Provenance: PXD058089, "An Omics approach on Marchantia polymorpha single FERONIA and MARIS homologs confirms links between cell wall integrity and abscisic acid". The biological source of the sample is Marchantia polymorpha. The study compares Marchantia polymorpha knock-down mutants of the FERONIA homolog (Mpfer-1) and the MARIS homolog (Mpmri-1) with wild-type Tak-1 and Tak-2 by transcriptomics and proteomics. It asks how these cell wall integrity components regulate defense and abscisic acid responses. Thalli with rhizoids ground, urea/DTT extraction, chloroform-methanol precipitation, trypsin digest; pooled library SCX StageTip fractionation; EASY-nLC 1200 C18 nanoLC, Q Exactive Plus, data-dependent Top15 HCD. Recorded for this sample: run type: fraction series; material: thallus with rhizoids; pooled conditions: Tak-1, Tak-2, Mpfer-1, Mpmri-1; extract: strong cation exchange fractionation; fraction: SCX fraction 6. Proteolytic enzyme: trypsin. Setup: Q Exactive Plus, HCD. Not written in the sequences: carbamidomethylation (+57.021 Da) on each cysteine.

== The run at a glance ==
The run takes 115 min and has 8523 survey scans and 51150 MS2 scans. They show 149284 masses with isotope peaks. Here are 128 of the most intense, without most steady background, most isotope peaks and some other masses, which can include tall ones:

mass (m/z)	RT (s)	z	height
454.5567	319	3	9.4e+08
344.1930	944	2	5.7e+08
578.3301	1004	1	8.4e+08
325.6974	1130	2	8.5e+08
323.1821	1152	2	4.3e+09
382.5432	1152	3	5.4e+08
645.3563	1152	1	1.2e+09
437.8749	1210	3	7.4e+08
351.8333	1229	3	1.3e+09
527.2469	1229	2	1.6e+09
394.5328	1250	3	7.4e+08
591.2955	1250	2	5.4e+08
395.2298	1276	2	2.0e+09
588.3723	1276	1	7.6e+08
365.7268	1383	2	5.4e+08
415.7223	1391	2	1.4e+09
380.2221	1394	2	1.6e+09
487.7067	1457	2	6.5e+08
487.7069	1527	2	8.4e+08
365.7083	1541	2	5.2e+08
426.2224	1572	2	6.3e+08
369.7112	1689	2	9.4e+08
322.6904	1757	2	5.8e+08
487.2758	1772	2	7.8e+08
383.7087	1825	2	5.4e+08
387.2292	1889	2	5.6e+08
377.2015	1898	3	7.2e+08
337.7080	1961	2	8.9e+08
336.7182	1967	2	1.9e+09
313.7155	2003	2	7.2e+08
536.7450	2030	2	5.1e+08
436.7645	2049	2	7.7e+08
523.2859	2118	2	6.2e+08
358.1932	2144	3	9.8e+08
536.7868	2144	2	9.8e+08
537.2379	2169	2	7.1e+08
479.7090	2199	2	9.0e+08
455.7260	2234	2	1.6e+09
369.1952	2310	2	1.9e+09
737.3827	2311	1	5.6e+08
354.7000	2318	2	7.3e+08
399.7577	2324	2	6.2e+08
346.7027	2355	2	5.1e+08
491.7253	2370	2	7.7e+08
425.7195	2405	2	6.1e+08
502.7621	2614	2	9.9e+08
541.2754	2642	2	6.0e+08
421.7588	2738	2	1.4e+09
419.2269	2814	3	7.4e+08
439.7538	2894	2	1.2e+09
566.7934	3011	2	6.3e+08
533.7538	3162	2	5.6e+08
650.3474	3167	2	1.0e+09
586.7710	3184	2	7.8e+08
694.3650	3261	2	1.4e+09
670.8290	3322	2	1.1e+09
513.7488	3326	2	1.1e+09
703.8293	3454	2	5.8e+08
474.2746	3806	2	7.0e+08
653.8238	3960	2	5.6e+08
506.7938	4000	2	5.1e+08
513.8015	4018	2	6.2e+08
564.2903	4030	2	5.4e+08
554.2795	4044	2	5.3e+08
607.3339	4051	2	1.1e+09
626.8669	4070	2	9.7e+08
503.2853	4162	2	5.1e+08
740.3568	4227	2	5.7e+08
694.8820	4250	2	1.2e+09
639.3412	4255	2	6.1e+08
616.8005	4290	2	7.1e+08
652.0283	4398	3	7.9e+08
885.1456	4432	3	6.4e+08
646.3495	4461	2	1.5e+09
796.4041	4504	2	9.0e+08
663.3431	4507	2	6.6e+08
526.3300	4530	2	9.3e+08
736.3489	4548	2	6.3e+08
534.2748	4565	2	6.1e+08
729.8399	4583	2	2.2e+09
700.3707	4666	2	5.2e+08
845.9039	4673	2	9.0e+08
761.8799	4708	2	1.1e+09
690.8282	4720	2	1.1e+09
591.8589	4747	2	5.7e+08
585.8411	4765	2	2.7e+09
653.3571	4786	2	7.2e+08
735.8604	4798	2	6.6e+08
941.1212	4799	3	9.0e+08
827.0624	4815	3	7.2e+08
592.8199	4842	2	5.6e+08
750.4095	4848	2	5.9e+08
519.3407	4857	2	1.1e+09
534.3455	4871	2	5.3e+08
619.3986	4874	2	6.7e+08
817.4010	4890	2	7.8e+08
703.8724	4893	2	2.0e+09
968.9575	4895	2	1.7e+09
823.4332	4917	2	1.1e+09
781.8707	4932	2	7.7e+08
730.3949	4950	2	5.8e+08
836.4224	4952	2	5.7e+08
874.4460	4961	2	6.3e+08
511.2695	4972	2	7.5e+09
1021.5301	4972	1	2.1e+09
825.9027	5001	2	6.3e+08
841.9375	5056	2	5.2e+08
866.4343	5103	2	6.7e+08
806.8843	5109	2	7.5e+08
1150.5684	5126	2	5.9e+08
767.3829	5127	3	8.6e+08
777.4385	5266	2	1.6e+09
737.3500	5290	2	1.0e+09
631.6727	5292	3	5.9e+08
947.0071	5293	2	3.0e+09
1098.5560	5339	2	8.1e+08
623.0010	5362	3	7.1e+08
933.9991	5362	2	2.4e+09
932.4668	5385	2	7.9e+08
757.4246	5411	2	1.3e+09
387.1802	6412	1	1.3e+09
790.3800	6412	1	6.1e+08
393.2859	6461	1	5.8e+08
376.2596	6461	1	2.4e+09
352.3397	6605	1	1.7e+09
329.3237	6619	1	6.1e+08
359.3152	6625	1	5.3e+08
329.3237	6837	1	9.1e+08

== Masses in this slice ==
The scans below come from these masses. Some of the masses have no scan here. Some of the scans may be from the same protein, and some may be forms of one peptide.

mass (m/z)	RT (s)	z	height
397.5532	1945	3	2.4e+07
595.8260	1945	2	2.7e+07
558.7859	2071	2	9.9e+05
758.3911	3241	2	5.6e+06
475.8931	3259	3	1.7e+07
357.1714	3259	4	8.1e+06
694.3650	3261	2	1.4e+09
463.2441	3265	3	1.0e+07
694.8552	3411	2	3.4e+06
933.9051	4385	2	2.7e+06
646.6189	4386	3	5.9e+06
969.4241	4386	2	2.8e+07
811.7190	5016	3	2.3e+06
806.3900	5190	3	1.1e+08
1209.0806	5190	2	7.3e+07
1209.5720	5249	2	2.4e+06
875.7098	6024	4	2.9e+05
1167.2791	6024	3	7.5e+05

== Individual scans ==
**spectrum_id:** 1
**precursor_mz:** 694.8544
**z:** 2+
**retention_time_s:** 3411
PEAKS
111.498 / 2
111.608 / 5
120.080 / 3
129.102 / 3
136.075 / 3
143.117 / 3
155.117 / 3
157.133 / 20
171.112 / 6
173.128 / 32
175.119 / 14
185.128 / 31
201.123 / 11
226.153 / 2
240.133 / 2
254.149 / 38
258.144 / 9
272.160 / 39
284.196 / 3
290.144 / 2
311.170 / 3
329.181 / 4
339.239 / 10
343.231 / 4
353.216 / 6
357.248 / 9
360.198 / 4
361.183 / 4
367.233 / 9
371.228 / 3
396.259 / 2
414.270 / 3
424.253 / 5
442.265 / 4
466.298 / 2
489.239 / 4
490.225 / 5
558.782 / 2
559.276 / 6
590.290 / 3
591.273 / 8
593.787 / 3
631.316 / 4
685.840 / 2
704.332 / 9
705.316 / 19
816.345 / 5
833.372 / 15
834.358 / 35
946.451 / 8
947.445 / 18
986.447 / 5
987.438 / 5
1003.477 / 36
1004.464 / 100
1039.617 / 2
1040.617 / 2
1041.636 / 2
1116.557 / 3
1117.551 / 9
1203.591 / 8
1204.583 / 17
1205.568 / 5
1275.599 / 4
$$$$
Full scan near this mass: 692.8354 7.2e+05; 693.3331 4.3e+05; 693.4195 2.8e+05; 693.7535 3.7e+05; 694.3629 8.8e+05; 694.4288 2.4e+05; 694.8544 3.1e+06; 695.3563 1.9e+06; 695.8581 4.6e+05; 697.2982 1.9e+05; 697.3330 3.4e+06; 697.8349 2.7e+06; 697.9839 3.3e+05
Interpretation: LASIGLENTEAN(+0.98)R
Probability correct: 0.98
Protein: Fructose-bisphosphate aldolase (AXG93_4542s1060, A0A176W271)
Peak annotations: y9+ (1004.464); b3+ (272.160); b3-H2O+ (254.149); y7+ (834.358); internal SI-CO (173.128); b2+ (185.128); a2+ (157.133); y6+ (705.316); y8+ (947.445); y11+ (1204.583); y1+ (175.119); internal SI (201.123); b4-H2O+ (367.233); y10+ (1117.551); internal SIG (258.144); y5+ (591.273); internal IG (171.112); y10++ (559.276); b5-H2O+ (424.253); y7-H2O+ (816.345); y9-H2O+ (986.447); y4+ (490.225); y9-NH3+ (987.438); y3+ (361.183); b5+ (442.265); internal ASIG (329.181); internal IG-CO (143.117); y11-H2O++ (593.787); a5+ (414.270); internal SIGL (371.228); internal IGL (284.196); y2+ (290.144); internal SIG-H2O (240.133)

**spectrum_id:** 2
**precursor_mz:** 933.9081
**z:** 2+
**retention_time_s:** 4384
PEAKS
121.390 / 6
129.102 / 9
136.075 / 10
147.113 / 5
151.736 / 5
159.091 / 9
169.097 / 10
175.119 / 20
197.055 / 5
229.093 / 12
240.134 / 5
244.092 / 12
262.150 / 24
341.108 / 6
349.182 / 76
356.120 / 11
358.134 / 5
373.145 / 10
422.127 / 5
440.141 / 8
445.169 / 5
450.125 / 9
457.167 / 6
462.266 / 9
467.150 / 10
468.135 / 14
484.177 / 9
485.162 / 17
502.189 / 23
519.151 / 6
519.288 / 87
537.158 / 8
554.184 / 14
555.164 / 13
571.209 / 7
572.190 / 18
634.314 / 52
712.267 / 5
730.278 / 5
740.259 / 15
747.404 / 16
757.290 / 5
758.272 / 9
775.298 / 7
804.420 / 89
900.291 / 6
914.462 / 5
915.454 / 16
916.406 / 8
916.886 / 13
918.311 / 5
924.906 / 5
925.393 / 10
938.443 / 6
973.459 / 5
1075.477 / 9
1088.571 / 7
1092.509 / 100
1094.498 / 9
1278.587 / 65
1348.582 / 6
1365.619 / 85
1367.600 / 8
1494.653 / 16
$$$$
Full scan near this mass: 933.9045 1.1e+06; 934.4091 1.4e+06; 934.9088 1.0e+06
Interpretation: GSNNESWCQGLDGLSSR
Probability correct: 0.99
Protein: Fructose-bisphosphate aldolase (AXG93_4542s1060, A0A176W271)
Peak annotations: y10+ (1092.509); y8+ (804.420); y5+ (519.288); y12+ (1365.619); y3+ (349.182); y11+ (1278.587); y6+ (634.314); y2+ (262.150); b5+ (502.189); y1+ (175.119); b6-NH3+ (572.190); b5-NH3+ (485.162); y9-NH3+ (915.454); y13+ (1494.653); y7+ (747.404); internal NN (229.093); internal NE (244.092); b4-NH3+ (356.120); p-NH3++ (925.393); b4+ (373.145); b7-NH3+ (758.272); y4+ (462.266); b5-H2O+ (484.177); y10-NH3+ (1075.477); imm(W) (159.091); b6-H2O+ (571.209); b7+ (775.298); y12-NH3+ (1348.582); y9-H2O+ (914.462); p-H2O++ (924.906); internal SNNE (445.169); b8-NH3+ (918.311); internal NNE (358.134); b7-H2O+ (757.290)

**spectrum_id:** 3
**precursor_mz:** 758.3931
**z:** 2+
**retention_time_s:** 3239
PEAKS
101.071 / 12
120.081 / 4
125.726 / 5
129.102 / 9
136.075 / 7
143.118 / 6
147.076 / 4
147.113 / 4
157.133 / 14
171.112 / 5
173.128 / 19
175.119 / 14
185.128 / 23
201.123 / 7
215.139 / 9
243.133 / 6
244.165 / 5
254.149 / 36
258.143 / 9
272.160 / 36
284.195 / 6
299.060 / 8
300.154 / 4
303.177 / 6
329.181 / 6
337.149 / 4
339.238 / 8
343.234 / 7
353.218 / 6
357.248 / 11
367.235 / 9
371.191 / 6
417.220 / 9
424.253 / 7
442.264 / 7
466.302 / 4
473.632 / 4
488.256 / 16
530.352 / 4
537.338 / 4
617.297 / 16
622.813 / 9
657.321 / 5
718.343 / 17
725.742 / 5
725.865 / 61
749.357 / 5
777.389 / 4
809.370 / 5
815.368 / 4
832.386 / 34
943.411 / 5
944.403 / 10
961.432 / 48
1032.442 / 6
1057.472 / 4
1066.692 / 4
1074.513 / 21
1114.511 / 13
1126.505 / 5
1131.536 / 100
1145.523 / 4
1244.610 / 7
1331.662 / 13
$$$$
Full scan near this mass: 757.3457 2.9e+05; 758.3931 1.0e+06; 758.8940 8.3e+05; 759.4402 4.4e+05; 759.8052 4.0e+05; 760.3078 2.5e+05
Compared with scan 1, the neutral mass is about 127.08 Da heavier. Shared peaks include scan 1's b2+, b3+ and b5+. Shifted by that mass: that scan's y2+ to 417.220 (y3+ here), y3+ to 488.256 (y4+ here), y4+ to 617.297 (y5+ here), y5+ to 718.343 (y6+ here), y6+ to 832.386 (y7+ here).
Interpretation: LASIGLENTEANRQ
Probability correct: 0.99
Protein: Fructose-bisphosphate aldolase (AXG93_4542s1060, A0A176W271)
Peak annotations: y10+ (1131.536); y8+ (961.432); b3-H2O+ (254.149); b3+ (272.160); y7+ (832.386); b2+ (185.128); y9+ (1074.513); internal SI-CO (173.128); y6+ (718.343); y5+ (617.297); y4+ (488.256); a2+ (157.133); y10-NH3+ (1114.511); y12+ (1331.662); imm(Q) (101.071); y8-NH3+ (944.403); y3+ (417.220); internal SIG (258.143); b4-H2O+ (367.235); internal LE-CO (215.139); y11++ (622.813); internal SI (201.123); b5-H2O+ (424.253); y11+ (1244.610); b5+ (442.264); internal LE (243.133); internal ASIG (329.181); internal IGL (284.195); internal IG-CO (143.118); y2+ (303.177); internal IG (171.112); a3+ (244.165); y12-H2O++ (657.321); b6-H2O+ (537.338); y1+ (147.076); internal GLE (300.154); y7-NH3+ (815.368)

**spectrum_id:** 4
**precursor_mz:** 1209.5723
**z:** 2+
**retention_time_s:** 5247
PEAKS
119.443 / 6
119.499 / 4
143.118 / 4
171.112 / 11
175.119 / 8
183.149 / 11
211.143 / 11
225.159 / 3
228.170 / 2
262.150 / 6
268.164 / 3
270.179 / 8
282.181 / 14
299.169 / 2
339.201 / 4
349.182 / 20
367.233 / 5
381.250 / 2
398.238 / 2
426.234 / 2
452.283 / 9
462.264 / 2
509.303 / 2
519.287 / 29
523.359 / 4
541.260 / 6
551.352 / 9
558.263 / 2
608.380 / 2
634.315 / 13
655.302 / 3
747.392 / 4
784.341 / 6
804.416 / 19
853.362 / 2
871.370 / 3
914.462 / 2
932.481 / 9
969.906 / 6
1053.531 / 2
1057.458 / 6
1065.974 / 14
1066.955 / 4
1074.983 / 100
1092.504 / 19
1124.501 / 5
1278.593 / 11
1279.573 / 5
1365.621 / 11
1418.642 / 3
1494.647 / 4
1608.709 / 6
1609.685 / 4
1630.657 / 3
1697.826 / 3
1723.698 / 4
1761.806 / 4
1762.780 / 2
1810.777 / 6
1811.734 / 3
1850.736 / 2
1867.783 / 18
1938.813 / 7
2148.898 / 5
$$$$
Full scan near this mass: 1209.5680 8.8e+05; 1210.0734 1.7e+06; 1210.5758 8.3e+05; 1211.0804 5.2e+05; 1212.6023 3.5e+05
Relative to scan 2, the neutral mass is about 551.33 Da heavier. The peaks in common include scan 2's y5+, y6+, y7+, y8+, y10+, y11+, y12+ and y13+. Shifted by that mass: scan 2's b5+ to 1053.531 (b11+ here).
Interpretation: GLVPLAGSNN(+0.98)ESWCQGLDGLSSR
Probability correct: 0.60
Other candidates: GLVPLAGSN(+0.98)NESWCQGLDGLSSR (0.40)
Protein: Fructose-bisphosphate aldolase (AXG93_4542s1060, A0A176W271)
Peak annotations for the leading candidate: y20++ (1074.983); y5+ (519.287); y3+ (349.182); y8+ (804.416); y10+ (1092.504); y17+ (1867.783); internal PLA (282.181); y20-H2O++ (1065.974); y6+ (634.315); internal PL-CO (183.149); internal PL (211.143); y12+ (1365.621); y11+ (1278.593); b2+ (171.112); y9+ (932.481); b6+ (551.352); b3+ (270.179); y1+ (175.119); y18+ (1938.813); y16+ (1810.777); y2+ (262.150); y18++ (969.906); y21++ (1124.501); b4+ (367.233); y13+ (1494.647); internal PLAG (339.201); y7+ (747.392); a2+ (143.118); y14+ (1609.685); a6+ (523.359); b7+ (608.380); internal QGL (299.169); internal VPLA (381.250); y4+ (462.264); internal PLAGS (426.234); y17-NH3+ (1850.736); y15-H2O++ (853.362); y9-H2O+ (914.462); b11+ (1053.531)

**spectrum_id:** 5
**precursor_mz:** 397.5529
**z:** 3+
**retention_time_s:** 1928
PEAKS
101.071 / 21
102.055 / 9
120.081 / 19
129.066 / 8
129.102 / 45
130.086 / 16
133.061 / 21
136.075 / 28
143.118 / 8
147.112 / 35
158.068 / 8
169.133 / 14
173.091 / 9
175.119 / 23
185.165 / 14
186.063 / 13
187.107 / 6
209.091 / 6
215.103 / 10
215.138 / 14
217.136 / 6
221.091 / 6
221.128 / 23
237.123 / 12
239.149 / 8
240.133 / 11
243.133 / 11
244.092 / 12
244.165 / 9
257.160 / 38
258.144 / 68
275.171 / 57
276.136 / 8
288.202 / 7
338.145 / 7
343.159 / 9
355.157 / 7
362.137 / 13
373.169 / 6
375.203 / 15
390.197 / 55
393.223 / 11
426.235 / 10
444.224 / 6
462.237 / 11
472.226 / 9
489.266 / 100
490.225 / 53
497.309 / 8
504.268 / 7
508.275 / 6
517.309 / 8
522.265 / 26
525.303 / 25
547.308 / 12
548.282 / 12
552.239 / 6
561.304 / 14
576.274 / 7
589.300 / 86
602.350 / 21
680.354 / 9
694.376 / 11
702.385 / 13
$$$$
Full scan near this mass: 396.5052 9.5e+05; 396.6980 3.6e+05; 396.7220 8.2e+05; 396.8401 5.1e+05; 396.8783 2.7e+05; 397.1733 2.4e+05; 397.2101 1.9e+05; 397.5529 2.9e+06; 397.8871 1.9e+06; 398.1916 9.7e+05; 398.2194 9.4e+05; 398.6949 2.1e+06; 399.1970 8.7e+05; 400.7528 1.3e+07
Interpretation: KM(+15.99)VDVLVDQK
Probability correct: 0.99
Protein: Fructose-bisphosphate aldolase (AXG93_4542s1060, A0A176W271)
Peak annotations: y4+ (489.266); b5+ (589.300); y2-NH3+ (258.144); y2+ (275.171); y3+ (390.197); y1-H2O+ (129.102); y2-H2O+ (257.160); y1+ (147.112); b5-CH4SO+ (525.303); y5+ (602.350); imm(Q) (101.071); y1-NH3+ (130.086); b3+ (375.203); a5+ (561.304); b6+ (702.385); internal M(+15.99)VD (362.137); internal DQ (244.092); internal VD (215.103); b4-CH4SO+ (426.235); internal VDQ (343.159); b4-H2O+ (472.226); b2+ (276.136); y3-NH3+ (373.169); internal VD-CO (187.107)

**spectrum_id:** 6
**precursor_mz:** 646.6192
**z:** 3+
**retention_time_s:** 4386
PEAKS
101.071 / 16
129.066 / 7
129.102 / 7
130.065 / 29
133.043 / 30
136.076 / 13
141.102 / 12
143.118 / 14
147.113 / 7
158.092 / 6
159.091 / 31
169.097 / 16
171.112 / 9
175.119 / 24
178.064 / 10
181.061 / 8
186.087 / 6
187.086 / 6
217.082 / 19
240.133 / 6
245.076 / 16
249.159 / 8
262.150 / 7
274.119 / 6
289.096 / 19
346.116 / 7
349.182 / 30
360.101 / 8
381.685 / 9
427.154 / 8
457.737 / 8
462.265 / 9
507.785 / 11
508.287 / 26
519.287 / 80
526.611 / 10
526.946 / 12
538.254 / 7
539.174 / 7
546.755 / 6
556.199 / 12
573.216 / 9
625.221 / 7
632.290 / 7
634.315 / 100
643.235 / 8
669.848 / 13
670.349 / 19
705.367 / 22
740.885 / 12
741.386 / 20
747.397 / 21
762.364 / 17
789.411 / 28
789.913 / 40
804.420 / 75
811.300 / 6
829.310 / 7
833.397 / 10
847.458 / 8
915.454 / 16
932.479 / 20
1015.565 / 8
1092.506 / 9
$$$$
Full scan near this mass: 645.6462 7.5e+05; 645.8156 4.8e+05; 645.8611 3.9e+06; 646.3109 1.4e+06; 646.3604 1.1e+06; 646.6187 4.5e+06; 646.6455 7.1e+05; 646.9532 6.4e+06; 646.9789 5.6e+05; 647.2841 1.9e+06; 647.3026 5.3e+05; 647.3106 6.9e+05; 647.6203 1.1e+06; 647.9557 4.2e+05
Relative to scan 2, the neutral mass is about 71.03 Da heavier. The two peak together, so the shorter may have broken off the longer in the ion source. Recurring here: scan 2's y2+, y3+, y4+, y5+, y6+, y7+, y8+ and y10+. Shifted by that mass: scan 2's b5+ to 573.216 (b6+ here).
Interpretation: AGSNNESWCQGLDGLSSR
Probability correct: 0.99
Protein: Fructose-bisphosphate aldolase (AXG93_4542s1060, A0A176W271)
Peak annotations: y6+ (634.315); y5+ (519.287); y8+ (804.420); imm(W) (159.091); imm(C(cam)) (133.043); y3+ (349.182); y1+ (175.119); y7+ (747.397); y9+ (932.479); internal ES (217.082); internal CQ (289.096); a2+ (101.071); y9-NH3+ (915.454); internal GL-CO (143.118); b6-NH3+ (556.199); y10+ (1092.506); b6+ (573.216); internal GL (171.112); y4+ (462.265); y9-H2O++ (457.737); b5-NH3+ (427.154); b7-NH3+ (643.235); b2+ (129.066); b8-NH3+ (829.310); internal CQG (346.116); y2+ (262.150); y10++ (546.755); internal SW (274.119); internal QG (186.087); y1-NH3+ (158.092)

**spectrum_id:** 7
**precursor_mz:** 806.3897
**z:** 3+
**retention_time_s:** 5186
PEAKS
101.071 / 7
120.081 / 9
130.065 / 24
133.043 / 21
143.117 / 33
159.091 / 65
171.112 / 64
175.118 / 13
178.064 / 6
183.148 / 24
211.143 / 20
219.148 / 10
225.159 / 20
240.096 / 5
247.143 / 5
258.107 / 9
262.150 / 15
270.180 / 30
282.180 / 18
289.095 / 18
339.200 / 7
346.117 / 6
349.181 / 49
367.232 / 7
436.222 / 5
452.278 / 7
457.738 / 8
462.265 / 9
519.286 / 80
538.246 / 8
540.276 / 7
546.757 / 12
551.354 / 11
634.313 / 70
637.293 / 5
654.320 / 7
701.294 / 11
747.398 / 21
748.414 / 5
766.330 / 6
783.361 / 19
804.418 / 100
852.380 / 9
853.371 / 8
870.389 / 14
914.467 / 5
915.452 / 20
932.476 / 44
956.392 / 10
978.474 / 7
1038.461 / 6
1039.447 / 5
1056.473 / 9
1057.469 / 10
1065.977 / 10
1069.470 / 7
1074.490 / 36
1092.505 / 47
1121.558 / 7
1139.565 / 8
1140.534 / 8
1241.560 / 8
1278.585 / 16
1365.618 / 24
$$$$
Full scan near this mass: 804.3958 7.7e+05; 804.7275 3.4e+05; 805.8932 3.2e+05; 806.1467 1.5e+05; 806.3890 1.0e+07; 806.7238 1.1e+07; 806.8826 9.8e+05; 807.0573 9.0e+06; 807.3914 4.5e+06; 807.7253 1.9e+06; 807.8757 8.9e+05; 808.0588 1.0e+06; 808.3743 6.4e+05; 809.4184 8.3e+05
Compared with scan 6, the neutral mass is about 479.31 Da heavier. The peaks in common include scan 6's y4+, y5+, y6+, y7+, y8+, y9+, y10+ and y10++.
Interpretation: GLVPLAGSNNESWCQGLDGLSSR
Probability correct: 0.99
Protein: Fructose-bisphosphate aldolase (AXG93_4542s1060, A0A176W271)
Peak annotations: y8+ (804.418); y5+ (519.286); y6+ (634.313); imm(W) (159.091); b2+ (171.112); y3+ (349.181); y10+ (1092.505); y9+ (932.476); y20++ (1074.490); a2+ (143.117); b3+ (270.180); y12+ (1365.618); internal PL-CO (183.148); y7+ (747.398); imm(C(cam)) (133.043); y9-NH3+ (915.452); internal PL (211.143); internal CQ (289.095); internal PLA (282.180); y11+ (1278.585); y2+ (262.150); y1+ (175.118); y10++ (546.757); b6+ (551.354); y20-NH3++ (1065.977); y4+ (462.265); y9-H2O++ (457.738); b12+ (1139.565); y10-NH3++ (538.246); internal PLAG (339.200); b4+ (367.232); b12-H2O+ (1121.558); imm(Q) (101.071); internal PLAGSN (540.276); internal CQG (346.117); y9-H2O+ (914.467)

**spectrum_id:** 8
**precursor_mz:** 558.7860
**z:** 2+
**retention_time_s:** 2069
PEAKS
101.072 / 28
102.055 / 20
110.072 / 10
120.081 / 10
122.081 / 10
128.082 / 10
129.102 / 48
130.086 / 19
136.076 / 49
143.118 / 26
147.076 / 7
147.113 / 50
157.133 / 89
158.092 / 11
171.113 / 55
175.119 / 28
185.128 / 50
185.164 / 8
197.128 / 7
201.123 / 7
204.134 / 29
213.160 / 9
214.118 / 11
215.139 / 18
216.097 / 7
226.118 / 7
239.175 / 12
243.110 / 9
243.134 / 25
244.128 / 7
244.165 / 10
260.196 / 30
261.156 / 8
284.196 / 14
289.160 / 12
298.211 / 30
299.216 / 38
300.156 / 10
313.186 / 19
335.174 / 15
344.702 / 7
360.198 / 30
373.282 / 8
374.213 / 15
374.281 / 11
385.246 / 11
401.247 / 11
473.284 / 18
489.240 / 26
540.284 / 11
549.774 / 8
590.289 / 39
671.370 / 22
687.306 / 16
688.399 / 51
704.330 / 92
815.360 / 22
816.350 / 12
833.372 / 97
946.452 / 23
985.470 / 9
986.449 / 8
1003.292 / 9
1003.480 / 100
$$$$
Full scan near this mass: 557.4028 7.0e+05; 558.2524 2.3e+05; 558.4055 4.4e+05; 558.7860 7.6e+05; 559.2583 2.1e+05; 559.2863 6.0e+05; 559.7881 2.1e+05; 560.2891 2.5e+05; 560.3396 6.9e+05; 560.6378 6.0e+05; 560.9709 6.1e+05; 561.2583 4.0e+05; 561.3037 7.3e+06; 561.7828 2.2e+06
Interpretation: IGLENTEANR
Probability correct: 0.99
Protein: Fructose-bisphosphate aldolase (AXG93_4542s1060, A0A176W271)
Peak annotations: y9+ (1003.480); y7+ (833.372); y6+ (704.330); b2+ (171.113); y5+ (590.289); y3+ (360.198); y1+ (175.119); y4+ (489.240); a2+ (143.118); internal LE (243.134); y8+ (946.452); y7-H2O+ (815.360); imm(E) (102.055); internal LE-CO (215.139); y6-NH3+ (687.306); b3+ (284.196); y7-NH3+ (816.350); y2+ (289.160); y1-NH3+ (158.092); internal GLE (300.156); y9-H2O+ (985.470); p-H2O++ (549.774); y9-NH3+ (986.449); internal NT (216.097)

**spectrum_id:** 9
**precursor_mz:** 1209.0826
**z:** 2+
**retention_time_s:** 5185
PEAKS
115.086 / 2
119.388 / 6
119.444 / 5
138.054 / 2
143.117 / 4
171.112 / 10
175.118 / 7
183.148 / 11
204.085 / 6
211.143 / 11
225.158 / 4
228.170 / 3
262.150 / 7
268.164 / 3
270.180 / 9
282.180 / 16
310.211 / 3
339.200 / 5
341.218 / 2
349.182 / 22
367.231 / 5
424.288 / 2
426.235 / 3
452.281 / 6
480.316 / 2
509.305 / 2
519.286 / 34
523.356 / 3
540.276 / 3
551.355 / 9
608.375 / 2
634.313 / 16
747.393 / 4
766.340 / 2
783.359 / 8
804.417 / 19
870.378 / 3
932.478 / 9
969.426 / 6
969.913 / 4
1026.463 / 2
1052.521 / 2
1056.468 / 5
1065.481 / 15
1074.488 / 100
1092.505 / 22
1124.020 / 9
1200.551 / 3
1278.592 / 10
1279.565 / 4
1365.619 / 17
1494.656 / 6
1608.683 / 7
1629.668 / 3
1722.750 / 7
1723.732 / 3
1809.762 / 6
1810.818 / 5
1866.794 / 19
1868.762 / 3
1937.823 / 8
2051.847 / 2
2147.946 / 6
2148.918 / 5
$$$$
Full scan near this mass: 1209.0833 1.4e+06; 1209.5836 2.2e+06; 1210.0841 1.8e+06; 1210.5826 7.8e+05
Same neutral mass as scan 7, at another charge and at about the same time. Shared peaks include scan 7's y6+, y7+, y8+, y9+, y10+, y11+, y12+ and y20++.
Interpretation: GLVPLAGSNNESWCQGLDGLSSR
Probability correct: 0.99
Protein: Fructose-bisphosphate aldolase (AXG93_4542s1060, A0A176W271)
Peak annotations: y20++ (1074.488); y5+ (519.286); y10+ (1092.505); y3+ (349.182); y8+ (804.417); y17+ (1866.794); y12+ (1365.619); internal PLA (282.180); y6+ (634.313); y20-H2O++ (1065.481); internal PL (211.143); internal PL-CO (183.148); y11+ (1278.592); b2+ (171.112); b6+ (551.355); y21++ (1124.020); b3+ (270.180); y9+ (932.478); y18+ (1937.823); y14+ (1608.683); y1+ (175.118); y2+ (262.150); y15+ (1722.750); y13+ (1494.656); y18++ (969.426); y20+ (2147.946); y16+ (1809.762); internal PLAG (339.200); b4+ (367.231); y7+ (747.393); a2+ (143.117); a6+ (523.356); internal PLAGSN (540.276); p-NH3++ (1200.551); internal PLAGS (426.235); internal LVP (310.211); b7+ (608.375); b5+ (480.316); b11+ (1052.521)

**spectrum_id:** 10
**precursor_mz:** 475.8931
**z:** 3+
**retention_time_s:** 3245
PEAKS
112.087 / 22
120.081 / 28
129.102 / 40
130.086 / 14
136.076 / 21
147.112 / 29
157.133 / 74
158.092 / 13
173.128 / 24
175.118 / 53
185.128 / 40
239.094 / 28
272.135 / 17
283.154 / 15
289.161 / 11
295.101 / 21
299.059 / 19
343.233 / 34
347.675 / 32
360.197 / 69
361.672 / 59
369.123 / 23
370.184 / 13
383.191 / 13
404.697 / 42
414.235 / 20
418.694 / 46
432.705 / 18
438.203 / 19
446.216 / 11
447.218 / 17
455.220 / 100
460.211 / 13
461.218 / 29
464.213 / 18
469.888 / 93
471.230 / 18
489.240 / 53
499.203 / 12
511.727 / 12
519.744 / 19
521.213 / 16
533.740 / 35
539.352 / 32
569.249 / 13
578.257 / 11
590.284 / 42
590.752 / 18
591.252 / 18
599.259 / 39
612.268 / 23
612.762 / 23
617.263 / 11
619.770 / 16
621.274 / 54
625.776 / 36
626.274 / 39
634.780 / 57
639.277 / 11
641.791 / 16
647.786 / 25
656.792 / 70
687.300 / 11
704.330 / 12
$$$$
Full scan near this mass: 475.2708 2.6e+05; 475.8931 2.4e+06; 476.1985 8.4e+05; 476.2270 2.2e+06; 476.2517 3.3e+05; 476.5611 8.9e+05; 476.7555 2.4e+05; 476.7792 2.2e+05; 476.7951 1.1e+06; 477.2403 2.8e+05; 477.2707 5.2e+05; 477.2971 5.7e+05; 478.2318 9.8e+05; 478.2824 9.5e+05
Against scan 8, this peptide measures about 309.10 Da heavier. The peaks in common include scan 8's y1+, y2+, y3+, y4+, y5+ and y6+.
Interpretation: LASIGLENTEANR with a calcium ion in place of two protons (+37.947 Da); the site is not settled
Probability correct: 0.90
Protein: Fructose-bisphosphate aldolase (AXG93_4542s1060, A0A176W271)
Peak annotations: p-H2O+++ (469.888); a2+ (157.133); y12++ (656.792); y3+ (360.197); y11++ (621.274); y4+ (489.240); y1+ (175.118); y5+ (590.284); b2+ (185.128); y12-H2O++ (647.786); y11-NH3++ (612.762); y11-H2O++ (612.268); imm(R-NH3) (112.087); y4-H2O+ (471.230); y2-NH3+ (272.135); y9++ (521.213); y10-NH3++ (569.249); y1-NH3+ (158.092); y6+ (704.330); y6-NH3+ (687.300); y2+ (289.161)

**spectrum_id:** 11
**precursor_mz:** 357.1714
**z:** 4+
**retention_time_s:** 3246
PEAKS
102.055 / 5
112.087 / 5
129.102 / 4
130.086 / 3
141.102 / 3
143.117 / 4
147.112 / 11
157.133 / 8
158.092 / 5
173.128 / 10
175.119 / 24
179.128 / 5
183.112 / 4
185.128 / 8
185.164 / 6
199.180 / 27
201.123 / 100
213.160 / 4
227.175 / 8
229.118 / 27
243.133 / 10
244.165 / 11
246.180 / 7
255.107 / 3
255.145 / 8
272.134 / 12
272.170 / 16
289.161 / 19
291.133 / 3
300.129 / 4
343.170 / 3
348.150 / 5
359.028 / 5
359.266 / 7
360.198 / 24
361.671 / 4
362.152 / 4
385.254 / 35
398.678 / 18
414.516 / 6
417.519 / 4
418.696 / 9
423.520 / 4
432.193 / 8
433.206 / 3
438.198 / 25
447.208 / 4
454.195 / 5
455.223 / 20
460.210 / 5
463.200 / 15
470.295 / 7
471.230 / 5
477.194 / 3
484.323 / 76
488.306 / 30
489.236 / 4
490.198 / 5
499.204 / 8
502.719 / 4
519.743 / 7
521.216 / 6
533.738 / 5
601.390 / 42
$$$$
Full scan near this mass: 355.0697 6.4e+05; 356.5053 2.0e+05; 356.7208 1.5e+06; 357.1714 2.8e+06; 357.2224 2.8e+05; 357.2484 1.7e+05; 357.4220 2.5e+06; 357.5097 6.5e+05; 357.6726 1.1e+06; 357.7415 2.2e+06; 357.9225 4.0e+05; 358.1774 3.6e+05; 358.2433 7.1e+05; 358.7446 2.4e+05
The same neutral mass as scan 10, at another charge and at about the same time. Recurring here: that scan's b2+, y1+, y2+, y3+, y4+ and y9++.
Interpretation: LASIGLENTEANR + a calcium ion in place of two protons (+37.947 Da) (site open)
Probability correct: 0.90
Protein: Fructose-bisphosphate aldolase (AXG93_4542s1060, A0A176W271)
Peak annotations: y1+ (175.119); y3+ (360.198); y2+ (289.161); y2-NH3+ (272.134); a3+ (244.165); a2+ (157.133); b2+ (185.128); y9++ (521.216); imm(E) (102.055); y1-NH3+ (158.092); imm(R-NH3) (112.087); y4-H2O+ (471.230); y4+ (489.236); y3-NH3+ (343.170)

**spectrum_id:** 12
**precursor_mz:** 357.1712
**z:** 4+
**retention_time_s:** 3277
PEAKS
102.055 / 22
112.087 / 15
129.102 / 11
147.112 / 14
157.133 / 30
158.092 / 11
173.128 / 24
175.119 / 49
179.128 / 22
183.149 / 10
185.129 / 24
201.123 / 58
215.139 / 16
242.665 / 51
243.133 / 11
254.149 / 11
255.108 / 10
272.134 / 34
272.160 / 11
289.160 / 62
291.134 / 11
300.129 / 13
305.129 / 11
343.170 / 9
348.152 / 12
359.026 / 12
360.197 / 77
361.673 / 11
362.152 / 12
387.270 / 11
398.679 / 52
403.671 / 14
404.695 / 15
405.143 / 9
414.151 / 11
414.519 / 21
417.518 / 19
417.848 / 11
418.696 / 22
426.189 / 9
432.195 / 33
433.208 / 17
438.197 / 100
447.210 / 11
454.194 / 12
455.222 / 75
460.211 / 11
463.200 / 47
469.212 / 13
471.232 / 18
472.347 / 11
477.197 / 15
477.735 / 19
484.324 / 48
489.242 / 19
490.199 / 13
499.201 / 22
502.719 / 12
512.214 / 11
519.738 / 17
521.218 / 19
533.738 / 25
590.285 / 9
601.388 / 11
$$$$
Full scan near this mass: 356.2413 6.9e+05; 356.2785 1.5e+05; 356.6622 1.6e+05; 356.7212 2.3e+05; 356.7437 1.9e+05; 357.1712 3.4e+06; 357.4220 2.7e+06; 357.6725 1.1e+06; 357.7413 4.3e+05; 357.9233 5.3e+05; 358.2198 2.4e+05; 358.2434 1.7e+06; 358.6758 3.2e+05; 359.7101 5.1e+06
Same precursor as scan 11. Recurring here: that scan's b2+, y1+, y2+, y3+, y4+ and y9++.
Interpretation: LASIGLENTEANR plus a calcium ion in place of two protons (+37.947 Da), site not determined
Probability correct: 0.90
Protein: Fructose-bisphosphate aldolase (AXG93_4542s1060, A0A176W271)
Peak annotations: y3+ (360.197); y2+ (289.160); y1+ (175.119); y2-NH3+ (272.134); a2+ (157.133); b2+ (185.129); imm(E) (102.055); y4+ (489.242); y9++ (521.218); y4-H2O+ (471.232); imm(R-NH3) (112.087); b3+ (272.160); y1-NH3+ (158.092); b3-H2O+ (254.149); y9-H2O++ (512.214); y5+ (590.285); y3-NH3+ (343.170)

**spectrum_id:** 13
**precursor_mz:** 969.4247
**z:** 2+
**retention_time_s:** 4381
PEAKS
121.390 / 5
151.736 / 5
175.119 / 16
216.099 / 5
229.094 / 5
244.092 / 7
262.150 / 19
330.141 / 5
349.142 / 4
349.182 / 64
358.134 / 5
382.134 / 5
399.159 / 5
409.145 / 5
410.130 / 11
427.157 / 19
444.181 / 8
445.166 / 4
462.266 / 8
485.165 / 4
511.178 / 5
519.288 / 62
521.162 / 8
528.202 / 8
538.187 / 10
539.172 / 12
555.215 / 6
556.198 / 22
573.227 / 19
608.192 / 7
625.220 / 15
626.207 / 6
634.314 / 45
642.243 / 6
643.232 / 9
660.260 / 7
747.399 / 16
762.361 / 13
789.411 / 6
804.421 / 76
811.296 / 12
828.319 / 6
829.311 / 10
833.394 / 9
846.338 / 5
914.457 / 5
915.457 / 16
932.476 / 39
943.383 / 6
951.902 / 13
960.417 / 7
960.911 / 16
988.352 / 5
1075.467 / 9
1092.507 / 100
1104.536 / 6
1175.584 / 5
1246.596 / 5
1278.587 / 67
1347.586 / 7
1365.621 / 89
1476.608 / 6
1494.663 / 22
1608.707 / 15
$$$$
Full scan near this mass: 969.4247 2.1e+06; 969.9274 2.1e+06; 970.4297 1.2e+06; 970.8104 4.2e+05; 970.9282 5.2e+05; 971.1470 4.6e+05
Same neutral mass as scan 6, in a different charge state and at about the same time. The peaks in common include scan 6's y3+, y4+, y5+, y6+, y7+, y8+, y9+ and y10+.
Interpretation: AGSNNESWCQGLDGLSSR
Probability correct: 0.99
Protein: Fructose-bisphosphate aldolase (AXG93_4542s1060, A0A176W271)
Peak annotations: y10+ (1092.507); y12+ (1365.621); y8+ (804.421); y11+ (1278.587); y3+ (349.182); y5+ (519.288); y6+ (634.314); y9+ (932.476); y13+ (1494.663); b6-NH3+ (556.198); b5-NH3+ (427.157); y2+ (262.150); b6+ (573.227); y7+ (747.399); y1+ (175.119); y9-NH3+ (915.457); p-NH3++ (960.911); y14+ (1608.707); b8-NH3+ (829.311); b7-NH3+ (643.232); b5+ (444.181); y4+ (462.266); p-H2O++ (960.417); internal NE (244.092); b7+ (660.260); b8-H2O+ (828.319); b7-H2O+ (642.243); b6-H2O+ (555.215); internal NN (229.094); b8+ (846.338); b9-H2O+ (988.352); b4+ (330.141); b3+ (216.099); internal NNE (358.134); internal SNNE (445.166)

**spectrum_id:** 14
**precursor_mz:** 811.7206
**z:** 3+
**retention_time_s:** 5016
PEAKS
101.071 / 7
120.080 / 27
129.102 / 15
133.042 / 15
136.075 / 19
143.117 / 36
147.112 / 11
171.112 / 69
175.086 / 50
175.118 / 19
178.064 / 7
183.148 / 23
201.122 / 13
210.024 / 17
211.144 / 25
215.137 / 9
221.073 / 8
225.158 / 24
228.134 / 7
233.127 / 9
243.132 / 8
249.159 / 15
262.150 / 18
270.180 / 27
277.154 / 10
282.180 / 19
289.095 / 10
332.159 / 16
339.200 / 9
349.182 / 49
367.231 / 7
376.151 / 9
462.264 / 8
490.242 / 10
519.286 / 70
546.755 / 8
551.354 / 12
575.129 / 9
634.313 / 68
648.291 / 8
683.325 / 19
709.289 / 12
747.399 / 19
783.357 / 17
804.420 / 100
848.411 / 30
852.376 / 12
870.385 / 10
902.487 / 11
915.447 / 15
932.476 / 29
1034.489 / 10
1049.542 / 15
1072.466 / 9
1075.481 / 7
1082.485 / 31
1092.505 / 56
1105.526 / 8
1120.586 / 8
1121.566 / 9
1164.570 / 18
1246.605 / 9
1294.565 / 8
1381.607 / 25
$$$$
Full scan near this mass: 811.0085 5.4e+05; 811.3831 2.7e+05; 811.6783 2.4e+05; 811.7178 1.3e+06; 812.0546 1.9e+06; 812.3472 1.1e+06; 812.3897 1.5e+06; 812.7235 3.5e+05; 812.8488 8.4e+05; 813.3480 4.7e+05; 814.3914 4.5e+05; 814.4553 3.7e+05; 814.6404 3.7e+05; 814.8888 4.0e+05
Against scan 9, the neutral mass is about 15.99 Da heavier. Shared peaks include that scan's y2+, y3+, y5+, y6+, y7+, y8+, y9+ and y10+. Shifted by that mass, divided by the ion's charge: that scan's y12+ to 1381.607, y20++ to 1082.485.
Interpretation: GLVPLAGSNNESW(+15.99)CQGLDGLSSR
Probability correct: 0.75
Protein: Fructose-bisphosphate aldolase (AXG93_4542s1060, A0A176W271), if the peptide is right
Peak annotations: y8+ (804.420); y5+ (519.286); b2+ (171.112); y6+ (634.313); y10+ (1092.505); y3+ (349.182); a2+ (143.117); y20++ (1082.485); y9+ (932.476); b3+ (270.180); internal PL (211.144); y12+ (1381.607); internal PL-CO (183.148); internal PLA (282.180); y7+ (747.399); y1+ (175.118); y2+ (262.150); y3-NH3+ (332.159); y9-NH3+ (915.447); imm(C(cam)) (133.042); internal LS (201.122); b6+ (551.354); internal CQ (289.095); internal PLAG (339.200); y4+ (462.264); y10++ (546.755); y10-NH3+ (1075.481); b4+ (367.231); imm(Q) (101.071)

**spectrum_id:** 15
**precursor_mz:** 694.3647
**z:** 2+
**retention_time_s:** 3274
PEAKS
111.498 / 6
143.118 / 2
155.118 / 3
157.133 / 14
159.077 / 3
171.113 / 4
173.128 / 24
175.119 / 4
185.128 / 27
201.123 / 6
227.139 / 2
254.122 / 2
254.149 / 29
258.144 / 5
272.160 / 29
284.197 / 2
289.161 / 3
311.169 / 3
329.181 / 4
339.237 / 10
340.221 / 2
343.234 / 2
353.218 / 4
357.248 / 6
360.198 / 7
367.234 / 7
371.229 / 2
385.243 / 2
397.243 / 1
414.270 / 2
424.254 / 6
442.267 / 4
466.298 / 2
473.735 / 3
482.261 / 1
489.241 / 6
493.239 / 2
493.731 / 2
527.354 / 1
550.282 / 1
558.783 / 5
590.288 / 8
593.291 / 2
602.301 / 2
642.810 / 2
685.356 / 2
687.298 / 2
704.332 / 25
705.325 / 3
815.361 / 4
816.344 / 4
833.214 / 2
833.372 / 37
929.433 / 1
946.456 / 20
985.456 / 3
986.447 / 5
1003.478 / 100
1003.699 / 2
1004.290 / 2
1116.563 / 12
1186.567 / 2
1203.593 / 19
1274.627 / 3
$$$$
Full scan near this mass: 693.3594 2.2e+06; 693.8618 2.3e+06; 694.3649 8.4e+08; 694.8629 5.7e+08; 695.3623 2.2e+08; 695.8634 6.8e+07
Relative to scan 1, the neutral mass is about 0.98 Da lighter. Shared peaks include scan 1's b2+, b3+, b5+ and y1+. Shifted by that mass: scan 1's y2+ to 289.161, y3+ to 360.198, y4+ to 489.241, y5+ to 590.288, y6+ to 704.332.
Interpretation: LASIGLENTEANR
Probability correct: 0.99
Protein: Fructose-bisphosphate aldolase (AXG93_4542s1060, A0A176W271)
Peak annotations: y9+ (1003.478); y7+ (833.372); b3+ (272.160); b3-H2O+ (254.149); b2+ (185.128); y6+ (704.332); internal SI-CO (173.128); y8+ (946.456); y11+ (1203.593); a2+ (157.133); y10+ (1116.563); y5+ (590.288); y3+ (360.198); b4-H2O+ (367.234); internal SI (201.123); a4+ (357.248); y4+ (489.241); b5-H2O+ (424.254); internal SIG (258.144); y10++ (558.783); y9-NH3+ (986.447); b5+ (442.267); y1+ (175.119); internal ASIG (329.181); y7-H2O+ (815.361); y7-NH3+ (816.344); internal IG (171.113); y2+ (289.161); y12+ (1274.627); y8++ (473.735); internal AS (159.077); y6-NH3+ (687.298); a5+ (414.270); y11-H2O++ (593.291); y11++ (602.301); p-H2O++ (685.356); y9-NH3++ (493.731); internal IG-CO (143.118); y9-H2O++ (493.239); internal SIGL (371.229); y11-NH3+ (1186.567); internal IGL (284.197); b4+ (385.243); y8-NH3+ (929.433)

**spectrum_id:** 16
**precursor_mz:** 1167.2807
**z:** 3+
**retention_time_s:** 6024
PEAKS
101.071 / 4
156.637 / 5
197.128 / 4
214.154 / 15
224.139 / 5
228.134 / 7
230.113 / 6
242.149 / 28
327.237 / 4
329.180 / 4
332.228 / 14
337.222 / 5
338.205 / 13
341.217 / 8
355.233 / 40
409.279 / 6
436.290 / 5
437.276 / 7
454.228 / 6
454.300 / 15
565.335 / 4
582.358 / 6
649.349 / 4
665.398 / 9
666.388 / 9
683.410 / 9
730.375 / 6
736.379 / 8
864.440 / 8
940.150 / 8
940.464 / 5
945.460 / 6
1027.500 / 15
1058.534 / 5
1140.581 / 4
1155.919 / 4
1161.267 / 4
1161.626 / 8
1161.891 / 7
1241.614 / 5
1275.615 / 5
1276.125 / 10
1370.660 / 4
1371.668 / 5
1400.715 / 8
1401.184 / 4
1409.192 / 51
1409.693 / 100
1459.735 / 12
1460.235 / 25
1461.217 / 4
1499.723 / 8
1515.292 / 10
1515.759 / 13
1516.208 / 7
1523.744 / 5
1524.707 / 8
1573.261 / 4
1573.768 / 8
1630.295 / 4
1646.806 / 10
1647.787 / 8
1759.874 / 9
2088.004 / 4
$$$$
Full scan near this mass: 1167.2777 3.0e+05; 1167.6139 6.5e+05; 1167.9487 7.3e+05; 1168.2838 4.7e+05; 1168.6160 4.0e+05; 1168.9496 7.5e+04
Interpretation: QLLVQTPGLGEYISGAILFEETLYQSTTDGKK
Probability correct: 0.99
Protein: Fructose-bisphosphate aldolase (AXG93_4542s1060, A0A176W271)
Peak annotations: y26++ M+1 (1409.693); y26++ (1409.192); b3+ (355.233); b2+ (242.149); y27++ M+1 (1460.235); a2+ (214.154); b4+ (454.300); y9+ (1027.500); y3+ (332.228); b3-NH3+ (338.205); y27++ (1459.735); y14+ (1646.806); y23++ M+1 (1276.125); y15+ (1759.874); b6-H2O+ (665.398); b6-NH3+ (666.388); b6+ (683.410); y8+ (864.440); y26-NH3++ (1400.715); y13+ (1499.723); internal LVQ (341.217); y7+ (736.379); b4-NH3+ (437.276); internal VQ (228.134); internal PGLGE (454.228); internal QT (230.113); b5+ (582.358); y23++ (1275.615); b4-H2O+ (436.290); y12+ M+1 (1371.668); y28++ (1523.744); y11+ (1241.614); b3-H2O+ (337.222); b2-H2O+ (224.139); y12+ (1370.660); a3+ (327.237); a1+ (101.071); y6+ (649.349); p-H2O+++ (1161.267); y10+ (1140.581); internal VQT (329.180); b5-NH3+ (565.335)

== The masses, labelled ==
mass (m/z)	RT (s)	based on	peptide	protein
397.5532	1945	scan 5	KM(+15.99)VDVLVDQK	Fructose-bisphosphate aldolase (A0A176W271)
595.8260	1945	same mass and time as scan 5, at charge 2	KM(+15.99)VDVLVDQK	Fructose-bisphosphate aldolase (A0A176W271)
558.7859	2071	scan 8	IGLENTEANR	Fructose-bisphosphate aldolase (A0A176W271)
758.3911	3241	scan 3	LASIGLENTEANRQ	Fructose-bisphosphate aldolase (A0A176W271)
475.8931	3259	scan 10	LASIGLENTEANR plus a calcium ion in place of two protons (+37.947 Da), site not determined	Fructose-bisphosphate aldolase (A0A176W271)
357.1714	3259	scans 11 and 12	LASIGLENTEANR, carrying a calcium ion in place of two protons (+37.947 Da) at an undetermined site	Fructose-bisphosphate aldolase (A0A176W271)
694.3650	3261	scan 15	LASIGLENTEANR	Fructose-bisphosphate aldolase (A0A176W271)
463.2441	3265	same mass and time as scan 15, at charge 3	LASIGLENTEANR	Fructose-bisphosphate aldolase (A0A176W271)
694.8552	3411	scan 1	LASIGLENTEAN(+0.98)R	Fructose-bisphosphate aldolase (A0A176W271)
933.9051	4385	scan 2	GSNNESWCQGLDGLSSR	Fructose-bisphosphate aldolase (A0A176W271)
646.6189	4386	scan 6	AGSNNESWCQGLDGLSSR	Fructose-bisphosphate aldolase (A0A176W271)
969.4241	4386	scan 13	AGSNNESWCQGLDGLSSR	Fructose-bisphosphate aldolase (A0A176W271)
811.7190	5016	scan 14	GLVPLAGSNNESW(+15.99)CQGLDGLSSR (uncertain)	Fructose-bisphosphate aldolase (A0A176W271), if the peptide is right
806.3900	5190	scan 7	GLVPLAGSNNESWCQGLDGLSSR	Fructose-bisphosphate aldolase (A0A176W271)
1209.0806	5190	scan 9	GLVPLAGSNNESWCQGLDGLSSR	Fructose-bisphosphate aldolase (A0A176W271)
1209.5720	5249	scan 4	GLVPLAGSNN(+0.98)ESWCQGLDGLSSR (site uncertain)	Fructose-bisphosphate aldolase (A0A176W271)
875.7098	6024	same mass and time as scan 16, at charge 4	QLLVQTPGLGEYISGAILFEETLYQSTTDGKK	Fructose-bisphosphate aldolase (A0A176W271)
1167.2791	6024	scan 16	QLLVQTPGLGEYISGAILFEETLYQSTTDGKK	Fructose-bisphosphate aldolase (A0A176W271)

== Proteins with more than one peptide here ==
- Scans 1, 2, 3, 4, 5, 6, 7, 8, 9, 10, 11, 12, 13, 15 and 16: 8 peptides of Fructose-bisphosphate aldolase (AXG93_4542s1060, A0A176W271). These scans cover residues 83-96, 100-140 and 150-172 of its 398 residues. Scan 14 may belong here too.